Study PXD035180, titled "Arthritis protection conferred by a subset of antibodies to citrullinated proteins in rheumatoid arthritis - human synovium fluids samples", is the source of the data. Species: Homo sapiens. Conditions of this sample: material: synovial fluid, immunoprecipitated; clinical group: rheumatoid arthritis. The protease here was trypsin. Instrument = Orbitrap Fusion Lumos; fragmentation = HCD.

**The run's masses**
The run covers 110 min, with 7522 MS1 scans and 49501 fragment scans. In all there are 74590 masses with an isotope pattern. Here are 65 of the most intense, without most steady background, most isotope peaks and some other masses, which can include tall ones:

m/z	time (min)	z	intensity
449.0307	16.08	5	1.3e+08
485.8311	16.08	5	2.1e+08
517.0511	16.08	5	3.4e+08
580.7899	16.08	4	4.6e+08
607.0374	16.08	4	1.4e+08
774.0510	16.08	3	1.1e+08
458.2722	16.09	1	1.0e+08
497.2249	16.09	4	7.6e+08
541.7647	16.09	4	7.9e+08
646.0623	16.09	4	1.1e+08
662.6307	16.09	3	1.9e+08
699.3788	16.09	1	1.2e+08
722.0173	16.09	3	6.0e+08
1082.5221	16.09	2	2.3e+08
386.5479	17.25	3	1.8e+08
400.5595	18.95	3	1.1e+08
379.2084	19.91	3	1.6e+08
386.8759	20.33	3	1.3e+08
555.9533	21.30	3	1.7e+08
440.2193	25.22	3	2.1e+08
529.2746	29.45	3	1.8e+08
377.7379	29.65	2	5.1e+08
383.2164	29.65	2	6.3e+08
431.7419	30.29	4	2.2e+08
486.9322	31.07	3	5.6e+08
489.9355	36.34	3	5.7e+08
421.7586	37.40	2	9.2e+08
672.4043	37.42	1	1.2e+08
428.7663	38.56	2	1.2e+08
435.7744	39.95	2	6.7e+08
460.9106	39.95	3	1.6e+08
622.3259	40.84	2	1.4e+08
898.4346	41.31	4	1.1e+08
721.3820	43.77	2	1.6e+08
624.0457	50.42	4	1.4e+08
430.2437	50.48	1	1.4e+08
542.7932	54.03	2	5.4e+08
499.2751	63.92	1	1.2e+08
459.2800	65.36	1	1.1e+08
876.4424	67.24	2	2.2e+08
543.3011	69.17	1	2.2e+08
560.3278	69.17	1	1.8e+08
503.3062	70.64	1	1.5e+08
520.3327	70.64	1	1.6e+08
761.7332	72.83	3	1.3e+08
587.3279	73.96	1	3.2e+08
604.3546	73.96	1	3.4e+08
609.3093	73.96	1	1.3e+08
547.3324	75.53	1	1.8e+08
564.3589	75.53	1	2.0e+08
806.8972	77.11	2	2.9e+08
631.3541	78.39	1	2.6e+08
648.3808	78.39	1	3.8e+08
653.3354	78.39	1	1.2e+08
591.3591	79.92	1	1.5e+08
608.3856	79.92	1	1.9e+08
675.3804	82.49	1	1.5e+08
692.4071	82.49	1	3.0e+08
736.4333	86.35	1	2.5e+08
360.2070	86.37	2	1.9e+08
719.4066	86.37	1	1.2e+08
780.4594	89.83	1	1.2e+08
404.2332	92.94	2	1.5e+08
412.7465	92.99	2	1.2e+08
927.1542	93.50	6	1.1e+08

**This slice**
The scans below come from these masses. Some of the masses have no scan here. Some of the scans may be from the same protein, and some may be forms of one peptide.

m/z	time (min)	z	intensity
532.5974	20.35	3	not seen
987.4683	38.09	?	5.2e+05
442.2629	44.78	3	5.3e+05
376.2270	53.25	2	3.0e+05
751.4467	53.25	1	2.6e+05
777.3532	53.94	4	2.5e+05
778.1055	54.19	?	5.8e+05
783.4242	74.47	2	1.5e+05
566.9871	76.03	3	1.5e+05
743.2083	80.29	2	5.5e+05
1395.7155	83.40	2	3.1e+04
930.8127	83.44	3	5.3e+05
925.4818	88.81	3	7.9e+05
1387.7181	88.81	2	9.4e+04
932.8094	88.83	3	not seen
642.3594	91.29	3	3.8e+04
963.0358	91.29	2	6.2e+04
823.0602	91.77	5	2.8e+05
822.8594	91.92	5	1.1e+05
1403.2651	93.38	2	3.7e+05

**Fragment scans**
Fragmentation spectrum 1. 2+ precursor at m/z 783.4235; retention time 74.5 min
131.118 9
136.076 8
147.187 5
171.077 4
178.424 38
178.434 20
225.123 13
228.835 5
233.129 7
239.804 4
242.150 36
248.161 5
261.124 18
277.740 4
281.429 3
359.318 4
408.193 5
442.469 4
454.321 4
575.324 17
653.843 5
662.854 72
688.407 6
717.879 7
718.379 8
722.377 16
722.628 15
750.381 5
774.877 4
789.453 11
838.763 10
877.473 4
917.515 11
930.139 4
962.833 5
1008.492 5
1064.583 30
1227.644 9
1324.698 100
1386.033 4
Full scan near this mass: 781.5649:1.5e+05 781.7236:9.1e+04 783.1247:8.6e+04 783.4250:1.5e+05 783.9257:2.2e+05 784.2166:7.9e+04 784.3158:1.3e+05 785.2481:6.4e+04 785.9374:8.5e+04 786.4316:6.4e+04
Peak identities:
248.161 → y2 +TK
575.324 → y5 +PVM
688.407 → y6 +L
789.453 → y7 +T
917.515 → y8 +Q
1064.583 → y9 +F
1227.644 → y10 +Y
1324.698 → y11 +P
662.854 → y11++
242.150 → b2 +LQ
653.843 → y11-H2O++
717.879 → y12-H2O++
225.123 → b2-NH3
233.129 → int(PY-CO)
261.124 → int(PY)
408.193 → int(PYF)
750.381 → int(PYFQTL)
136.076 → imm Y
718.379 → y12-H2O++ M+1
Proposed sequence: LQPYFQTLPVMTK
Conf.: 99%
Close rivals: none found
From: Bactericidal permeability-increasing protein (BPI, P17213)

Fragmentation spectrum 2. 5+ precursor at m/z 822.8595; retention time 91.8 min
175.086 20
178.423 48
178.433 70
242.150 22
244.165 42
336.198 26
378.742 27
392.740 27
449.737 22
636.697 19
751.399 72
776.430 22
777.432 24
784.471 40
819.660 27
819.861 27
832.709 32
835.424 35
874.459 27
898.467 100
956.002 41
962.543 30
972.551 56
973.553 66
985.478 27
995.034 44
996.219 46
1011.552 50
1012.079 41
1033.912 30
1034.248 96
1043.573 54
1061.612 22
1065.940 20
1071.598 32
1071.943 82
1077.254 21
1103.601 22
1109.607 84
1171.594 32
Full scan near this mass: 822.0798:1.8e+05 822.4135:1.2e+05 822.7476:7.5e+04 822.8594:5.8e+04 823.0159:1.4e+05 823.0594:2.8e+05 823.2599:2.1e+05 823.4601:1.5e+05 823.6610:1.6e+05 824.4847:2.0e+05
Peak identities:
751.399 → y7
898.467 → y8 +F
449.737 → y8++
1011.552 → y9 +L
874.459 → y15++
995.034 → y17++ +LQ
1043.573 → y27+++
1077.254 → y28+++ +T
1109.607 → y29+++ +P
242.150 → b2 +LQ
336.198 → b6++
784.471 → b7 +L
392.740 → b7++
962.543 → b17++
1012.079 → b18++ +V
1061.612 → b19++ +V
996.219 → b26+++
1033.912 → b27+++ +L
1071.598 → b28+++ +L
1034.248 → b27+++ M+1
Proposed sequence: LQKGFPLPTPARVQLYNVVLQPHQNFLLFGADVVYK
Conf.: 90%
Close rivals: none found
From: Bactericidal permeability-increasing protein (BPI, P17213)

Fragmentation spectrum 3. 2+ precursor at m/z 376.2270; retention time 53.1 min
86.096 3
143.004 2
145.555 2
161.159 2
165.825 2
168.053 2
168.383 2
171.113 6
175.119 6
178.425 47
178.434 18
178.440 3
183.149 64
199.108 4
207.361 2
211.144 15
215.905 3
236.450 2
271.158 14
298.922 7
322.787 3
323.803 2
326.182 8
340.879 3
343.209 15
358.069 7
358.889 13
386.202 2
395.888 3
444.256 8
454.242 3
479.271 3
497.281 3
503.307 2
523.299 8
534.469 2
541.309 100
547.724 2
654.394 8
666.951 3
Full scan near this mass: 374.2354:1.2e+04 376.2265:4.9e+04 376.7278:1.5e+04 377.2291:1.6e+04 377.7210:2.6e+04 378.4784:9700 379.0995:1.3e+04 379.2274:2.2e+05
Peak identities:
175.119 → y1 +R
343.209 → y3 +PA
444.256 → y4 +T
541.309 → y5 +P
271.158 → y5++
654.394 → y6 +L
211.144 → b2 +PL
326.182 → y3-NH3
523.299 → y5-H2O
183.149 → a2
171.113 → int(PT-CO)
199.108 → int(PT)
86.096 → imm L/I
Proposed sequence: PLPTPAR
Conf.: 99%
Close rivals: none found
From: Bactericidal permeability-increasing protein (BPI, P17213)

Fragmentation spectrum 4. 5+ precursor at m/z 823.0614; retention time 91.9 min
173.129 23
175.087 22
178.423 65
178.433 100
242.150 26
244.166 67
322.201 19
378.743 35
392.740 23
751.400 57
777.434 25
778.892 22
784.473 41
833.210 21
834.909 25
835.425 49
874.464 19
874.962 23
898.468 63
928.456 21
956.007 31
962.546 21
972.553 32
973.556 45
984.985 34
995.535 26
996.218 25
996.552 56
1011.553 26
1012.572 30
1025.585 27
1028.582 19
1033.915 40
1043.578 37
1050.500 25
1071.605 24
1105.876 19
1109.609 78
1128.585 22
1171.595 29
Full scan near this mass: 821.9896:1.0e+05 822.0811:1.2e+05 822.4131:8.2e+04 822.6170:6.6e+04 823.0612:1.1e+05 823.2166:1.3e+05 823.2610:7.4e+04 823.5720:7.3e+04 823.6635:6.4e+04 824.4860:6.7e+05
Peak identities:
751.400 → y7
898.468 → y8 +F
1011.553 → y9 +L
874.464 → y15++
1043.578 → y27+++
1109.609 → y29+++ +PT
242.150 → b2 +LQ
784.473 → b7
392.740 → b7++
962.546 → b17++
996.218 → b26+++
1033.915 → b27+++ +L
1071.605 → b28+++ +L
874.962 → y15++ M+1
996.552 → b26+++ M+1
Proposed sequence: LQKGFPLPTPARVQLYNVVLQPHQNFLLFGADVVYK as its M+1 isotope
Conf.: 85%
Close rivals: other 15%
From: Bactericidal permeability-increasing protein (BPI, P17213)

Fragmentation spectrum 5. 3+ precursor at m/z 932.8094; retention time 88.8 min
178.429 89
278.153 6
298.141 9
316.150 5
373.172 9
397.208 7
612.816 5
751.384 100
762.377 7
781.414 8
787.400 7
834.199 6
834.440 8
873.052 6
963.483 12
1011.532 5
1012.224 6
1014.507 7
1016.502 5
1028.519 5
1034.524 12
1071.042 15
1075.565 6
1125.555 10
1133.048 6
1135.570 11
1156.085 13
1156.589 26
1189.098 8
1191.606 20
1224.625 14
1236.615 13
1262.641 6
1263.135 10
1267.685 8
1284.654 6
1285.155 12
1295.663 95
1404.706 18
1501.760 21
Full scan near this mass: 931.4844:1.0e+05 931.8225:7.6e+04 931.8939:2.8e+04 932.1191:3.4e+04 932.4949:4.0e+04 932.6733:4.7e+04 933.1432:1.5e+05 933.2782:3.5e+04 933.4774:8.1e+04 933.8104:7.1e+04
Peak identities: no ion series assigned
Proposed sequence: not identified

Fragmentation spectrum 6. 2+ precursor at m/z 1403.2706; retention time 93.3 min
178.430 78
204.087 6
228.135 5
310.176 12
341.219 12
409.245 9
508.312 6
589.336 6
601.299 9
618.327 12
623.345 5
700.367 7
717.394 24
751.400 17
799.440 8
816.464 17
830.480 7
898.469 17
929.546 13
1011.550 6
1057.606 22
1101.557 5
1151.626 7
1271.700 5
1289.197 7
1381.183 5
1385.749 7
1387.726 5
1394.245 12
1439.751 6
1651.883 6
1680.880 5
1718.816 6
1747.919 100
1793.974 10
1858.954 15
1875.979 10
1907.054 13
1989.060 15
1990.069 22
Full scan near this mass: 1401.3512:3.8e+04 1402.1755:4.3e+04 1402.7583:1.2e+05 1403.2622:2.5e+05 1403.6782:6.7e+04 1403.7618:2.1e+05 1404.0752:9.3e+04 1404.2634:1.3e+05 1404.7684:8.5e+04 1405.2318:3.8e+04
Peak identities:
310.176 → y2 +YK
409.245 → y3 +V
508.312 → y4 +V
623.345 → y5 +D
751.400 → y7 +GA
898.469 → y8 +F
1011.550 → y9 +L
1271.700 → y11 +FL
1385.749 → y12 +N
1747.919 → y15 +PHQ
1875.979 → y16 +Q
1989.060 → y17 +L
1289.197 → y22++
228.135 → b2 +VQ
341.219 → b3 +L
618.327 → b5 +YN
717.394 → b6 +V
816.464 → b7 +V
929.546 → b8 +L
1057.606 → b9 +Q
1680.880 → b14
1793.974 → b15 +L
1907.054 → b16 +L
1858.954 → y16-NH3
601.299 → b5-NH3
700.367 → b6-NH3
799.440 → b7-NH3
1394.245 → prec-NH3++
1990.069 → y17 M+1
Proposed sequence: VQLYNVVLQPHQNFLLFGADVVYK as its M+1 isotope
Conf.: 90%
Close rivals: none found
From: Bactericidal permeability-increasing protein (BPI, P17213)

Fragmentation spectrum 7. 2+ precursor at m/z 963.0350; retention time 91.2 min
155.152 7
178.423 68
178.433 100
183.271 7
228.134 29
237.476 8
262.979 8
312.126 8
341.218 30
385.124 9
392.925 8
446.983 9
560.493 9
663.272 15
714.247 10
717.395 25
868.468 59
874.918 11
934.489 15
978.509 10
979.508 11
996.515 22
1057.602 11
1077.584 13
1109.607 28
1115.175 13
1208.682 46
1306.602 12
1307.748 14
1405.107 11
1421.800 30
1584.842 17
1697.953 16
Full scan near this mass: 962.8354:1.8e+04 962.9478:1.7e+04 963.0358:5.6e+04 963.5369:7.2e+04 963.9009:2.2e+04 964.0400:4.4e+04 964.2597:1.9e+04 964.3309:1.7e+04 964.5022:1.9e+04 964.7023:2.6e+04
Peak identities:
868.468 → y7
996.515 → y8 +Q
1109.607 → y9 +L
1208.682 → y10 +V
1307.748 → y11 +V
1421.800 → y12 +N
1584.842 → y13 +Y
1697.953 → y14 +L
228.134 → b2 +VQ
341.218 → b3 +L
717.395 → b6 +YNV
1057.602 → b9 +VLQ
979.508 → y8-NH3
Proposed sequence: VQLYNVVLQPHQNFLL
Conf.: 99%
Close rivals: none found
From: Bactericidal permeability-increasing protein (BPI, P17213)

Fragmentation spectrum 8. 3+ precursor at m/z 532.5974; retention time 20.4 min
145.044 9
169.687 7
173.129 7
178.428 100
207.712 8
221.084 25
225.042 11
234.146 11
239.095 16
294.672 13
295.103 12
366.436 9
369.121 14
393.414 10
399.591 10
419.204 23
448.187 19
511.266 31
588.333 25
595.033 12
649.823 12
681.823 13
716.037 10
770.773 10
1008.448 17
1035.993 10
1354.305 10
Peak identities:
234.146 → y2 +SK
588.333 → y5 +PKE
294.672 → y5++
448.187 → b7++
1008.448 → b8 +I
681.823 → b11++ +PKE
511.266 → prec-CH4SO+++
Proposed sequence: M(ox)TLRDDM(ox)IPKESK
Conf.: 90%
Close rivals: none found
From: Bactericidal permeability-increasing protein (BPI, P17213)

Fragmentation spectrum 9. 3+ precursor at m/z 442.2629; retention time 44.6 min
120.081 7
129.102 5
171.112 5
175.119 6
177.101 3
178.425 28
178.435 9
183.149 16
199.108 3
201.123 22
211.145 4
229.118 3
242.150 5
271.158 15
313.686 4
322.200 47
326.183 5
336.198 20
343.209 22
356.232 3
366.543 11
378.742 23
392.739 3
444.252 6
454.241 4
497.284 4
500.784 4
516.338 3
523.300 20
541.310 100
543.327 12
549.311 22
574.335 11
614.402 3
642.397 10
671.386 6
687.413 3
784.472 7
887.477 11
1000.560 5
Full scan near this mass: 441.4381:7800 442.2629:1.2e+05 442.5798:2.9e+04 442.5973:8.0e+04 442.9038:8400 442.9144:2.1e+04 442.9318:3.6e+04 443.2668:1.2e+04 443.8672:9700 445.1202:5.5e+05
Relative to scan 3, this peptide measures about 573.33 Da heavier. Recurring here: scan 3's y1, y3, y4, y5 and y5++. Shifted by that mass: scan 3's b2 to 784.472 (b7 here).
Peak identities:
175.119 → y1 +R
343.209 → y3 +PA
444.252 → y4 +T
541.310 → y5 +P
271.158 → y5++
242.150 → b2 +LQ
574.335 → b5 +KGF
671.386 → b6 +P
336.198 → b6++
784.472 → b7 +L
392.739 → b7++
326.183 → y3-NH3
523.300 → y5-H2O
171.112 → int(PT-CO)
183.149 → int(PL-CO)
199.108 → int(PT)
211.145 → int(PL)
120.081 → imm F
Proposed sequence: LQKGFPLPTPAR
Conf.: 99%
Close rivals: none found
From: Bactericidal permeability-increasing protein (BPI, P17213)

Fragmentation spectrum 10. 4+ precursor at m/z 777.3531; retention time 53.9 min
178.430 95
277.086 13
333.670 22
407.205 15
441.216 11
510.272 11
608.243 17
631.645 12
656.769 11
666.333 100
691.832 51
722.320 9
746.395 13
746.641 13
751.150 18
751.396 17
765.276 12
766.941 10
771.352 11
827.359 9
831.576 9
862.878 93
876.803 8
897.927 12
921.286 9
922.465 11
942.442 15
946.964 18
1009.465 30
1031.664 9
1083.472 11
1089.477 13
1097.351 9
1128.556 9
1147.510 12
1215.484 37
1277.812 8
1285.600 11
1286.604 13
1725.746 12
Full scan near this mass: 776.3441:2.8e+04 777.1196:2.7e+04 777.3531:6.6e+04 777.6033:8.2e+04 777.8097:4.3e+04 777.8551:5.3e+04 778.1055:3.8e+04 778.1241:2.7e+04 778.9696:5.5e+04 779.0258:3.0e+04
Peak identities:
666.333 → y6
333.670 → y6++
407.205 → y7++ +F
942.442 → y8 +E
1089.477 → y9 +M(ox)
1285.600 → y11 +PV
691.832 → y12++ +P
897.927 → y16++
1215.484 → b10
608.243 → b10++
656.769 → b11++ +P
827.359 → b14++ +PPF
862.878 → b15++ +A
1009.465 → b18++ +PPV
722.320 → b19+++ +M(ox)
1147.510 → b20++ +E
277.086 → int(M(ox)E)
441.216 → int(PPVM(ox))
510.272 → int(PPPFA)
1286.604 → y11 M+1
Proposed sequence: GEFYSENHHNPPPFAPPVM(ox)EFPAAHDR
Conf.: 90%
Close rivals: none found
From: Bactericidal permeability-increasing protein (BPI, P17213)

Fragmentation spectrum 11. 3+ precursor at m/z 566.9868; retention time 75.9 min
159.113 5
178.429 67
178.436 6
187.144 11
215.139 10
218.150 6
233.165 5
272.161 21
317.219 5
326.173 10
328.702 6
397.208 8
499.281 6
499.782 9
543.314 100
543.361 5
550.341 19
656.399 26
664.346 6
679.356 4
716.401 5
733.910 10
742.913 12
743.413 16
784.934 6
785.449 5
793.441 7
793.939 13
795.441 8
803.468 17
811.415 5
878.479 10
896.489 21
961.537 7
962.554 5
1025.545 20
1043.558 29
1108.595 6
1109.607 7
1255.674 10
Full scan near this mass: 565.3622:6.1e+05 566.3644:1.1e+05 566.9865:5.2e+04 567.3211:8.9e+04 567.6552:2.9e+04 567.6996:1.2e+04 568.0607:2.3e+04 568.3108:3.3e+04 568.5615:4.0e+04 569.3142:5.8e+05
Peak identities:
218.150 → y2 +AK
317.219 → y3 +V
159.113 → y3++
543.314 → y5 +PE
272.161 → y5++
656.399 → y6 +L
328.702 → y6++
803.468 → y7 +F
961.537 → y9 +GT
1108.595 → y10 +F
1255.674 → y11 +F
742.913 → y13++ +TK
793.441 → y14++ +T
215.139 → b2 +LT
795.441 → b7
896.489 → b8 +T
1043.558 → b9 +F
785.449 → y7-H2O
733.910 → y13-H2O++
878.479 → b8-H2O
1025.545 → b9-H2O
187.144 → a2
326.173 → int(PEV)
397.208 → int(PEVA)
743.413 → y13++ M+1
793.939 → y14++ M+1
1109.607 → y10 M+1
Proposed sequence: LTTKFFGTFLPEVAK
Conf.: 99%
Close rivals: none found
From: Bactericidal permeability-increasing protein (BPI, P17213)

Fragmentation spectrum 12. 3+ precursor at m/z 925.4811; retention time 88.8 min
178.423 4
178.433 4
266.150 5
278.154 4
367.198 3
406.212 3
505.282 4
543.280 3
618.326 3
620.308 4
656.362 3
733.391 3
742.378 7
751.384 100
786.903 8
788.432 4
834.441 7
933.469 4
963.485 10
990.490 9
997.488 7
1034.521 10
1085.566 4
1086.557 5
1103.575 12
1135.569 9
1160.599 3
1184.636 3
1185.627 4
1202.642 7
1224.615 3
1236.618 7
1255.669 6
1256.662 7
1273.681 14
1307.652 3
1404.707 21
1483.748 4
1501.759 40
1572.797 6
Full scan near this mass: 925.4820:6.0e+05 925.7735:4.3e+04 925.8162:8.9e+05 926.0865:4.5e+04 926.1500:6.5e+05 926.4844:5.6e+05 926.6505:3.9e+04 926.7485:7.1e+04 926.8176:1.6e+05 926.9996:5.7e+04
Peak identities:
278.154 → y2 +MK
406.212 → y3 +Q
505.282 → y4 +V
620.308 → y5 +D
733.391 → y6 +L
367.198 → y6++
834.441 → y7 +T
963.485 → y8 +E
1034.521 → y9 +A
1135.569 → y10 +T
1236.618 → y11 +T
1307.652 → y12 +A
1404.707 → y13 +P
1501.759 → y14 +P
751.384 → y14++
1572.797 → y15 +A
786.903 → y15++
543.280 → b6
656.362 → b7 +I
933.469 → b9 +NY
990.490 → b10 +G
1103.575 → b11 +L
1202.642 → b12 +V
1273.681 → b13 +A
1483.748 → y14-H2O
742.378 → y14-H2O++
1085.566 → b11-H2O
1086.557 → b11-NH3
1184.636 → b12-H2O
1185.627 → b12-NH3
1255.669 → b13-H2O
1256.662 → b13-NH3
266.150 → int(APP)
Proposed sequence: IDSVAGINYGLVAPPATTAETLDVQMK
Conf.: 99%
Close rivals: none found
From: Bactericidal permeability-increasing protein (BPI, P17213)

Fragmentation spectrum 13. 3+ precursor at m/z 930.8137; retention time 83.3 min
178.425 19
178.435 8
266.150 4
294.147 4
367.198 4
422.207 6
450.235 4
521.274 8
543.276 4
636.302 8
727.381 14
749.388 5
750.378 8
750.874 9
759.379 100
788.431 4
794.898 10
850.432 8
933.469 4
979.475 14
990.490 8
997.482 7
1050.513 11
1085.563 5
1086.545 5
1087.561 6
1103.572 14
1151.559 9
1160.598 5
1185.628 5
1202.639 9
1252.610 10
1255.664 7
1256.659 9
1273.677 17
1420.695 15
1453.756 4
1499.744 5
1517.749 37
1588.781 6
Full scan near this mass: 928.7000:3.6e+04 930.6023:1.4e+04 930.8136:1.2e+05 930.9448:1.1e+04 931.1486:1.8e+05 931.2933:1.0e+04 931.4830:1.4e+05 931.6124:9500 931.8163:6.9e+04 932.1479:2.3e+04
Against scan 12, the neutral mass is about 16.00 Da heavier. The peaks in common include scan 12's b6, b9, b10, b11, b12 and b13. Shifted by that mass: scan 12's y2 to 294.147, y3 to 422.207, y4 to 521.274, y5 to 636.302, y6 to 749.388.
Peak identities:
294.147 → y2 +M(ox)K
422.207 → y3 +Q
521.274 → y4 +V
636.302 → y5 +D
749.388 → y6 +L
850.432 → y7 +T
979.475 → y8 +E
1050.513 → y9 +A
1151.559 → y10 +T
1252.610 → y11 +T
1420.695 → y13 +PA
1517.749 → y14 +P
759.379 → y14++
1588.781 → y15 +A
794.898 → y15++
543.276 → b6
933.469 → b9 +INY
990.490 → b10 +G
1103.572 → b11 +L
1202.639 → b12 +V
1273.677 → b13 +A
1087.561 → y10-CH4SO
1453.756 → y14-CH4SO
1499.744 → y14-H2O
727.381 → y14-CH4SO++
750.378 → y14-H2O++
1085.563 → b11-H2O
1086.545 → b11-NH3
1255.664 → b13-H2O
1256.659 → b13-NH3
266.150 → int(APP)
367.198 → int(PPAT)
750.874 → y14-H2O++ M+1
Proposed sequence: IDSVAGINYGLVAPPATTAETLDVQM(ox)K
Conf.: 99%
Close rivals: none found
From: Bactericidal permeability-increasing protein (BPI, P17213)

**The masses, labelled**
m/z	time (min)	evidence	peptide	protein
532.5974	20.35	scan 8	M(ox)TLRDDM(ox)IPKESK	BPI
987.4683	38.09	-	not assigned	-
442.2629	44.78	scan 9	LQKGFPLPTPAR	BPI
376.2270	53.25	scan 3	PLPTPAR	BPI
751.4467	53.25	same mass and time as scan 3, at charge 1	PLPTPAR	BPI
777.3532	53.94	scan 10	GEFYSENHHNPPPFAPPVM(ox)EFPAAHDR	BPI
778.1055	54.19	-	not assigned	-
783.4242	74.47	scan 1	LQPYFQTLPVMTK	BPI
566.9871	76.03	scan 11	LTTKFFGTFLPEVAK	BPI
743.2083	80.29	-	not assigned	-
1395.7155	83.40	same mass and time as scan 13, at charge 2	IDSVAGINYGLVAPPATTAETLDVQM(ox)K	BPI
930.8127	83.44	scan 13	IDSVAGINYGLVAPPATTAETLDVQM(ox)K	BPI
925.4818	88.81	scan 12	IDSVAGINYGLVAPPATTAETLDVQMK	BPI
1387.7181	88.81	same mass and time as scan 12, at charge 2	IDSVAGINYGLVAPPATTAETLDVQMK	BPI
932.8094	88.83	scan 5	not assigned	-
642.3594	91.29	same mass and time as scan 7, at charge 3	VQLYNVVLQPHQNFLL	BPI
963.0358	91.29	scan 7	VQLYNVVLQPHQNFLL	BPI
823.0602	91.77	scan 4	LQKGFPLPTPARVQLYNVVLQPHQNFLLFGADVVYK as its M+1 isotope	BPI
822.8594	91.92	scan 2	LQKGFPLPTPARVQLYNVVLQPHQNFLLFGADVVYK	BPI
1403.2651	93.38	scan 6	VQLYNVVLQPHQNFLLFGADVVYK as its M+1 isotope	BPI

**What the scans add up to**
- Scans 1, 2, 3, 4, 6, 7, 8, 9, 10, 11, 12 and 13: 10 peptides of Bactericidal permeability-increasing protein (BPI, P17213). These scans cover residues 217-283, 309-321, 324-338 and 452-487 of its 487 residues.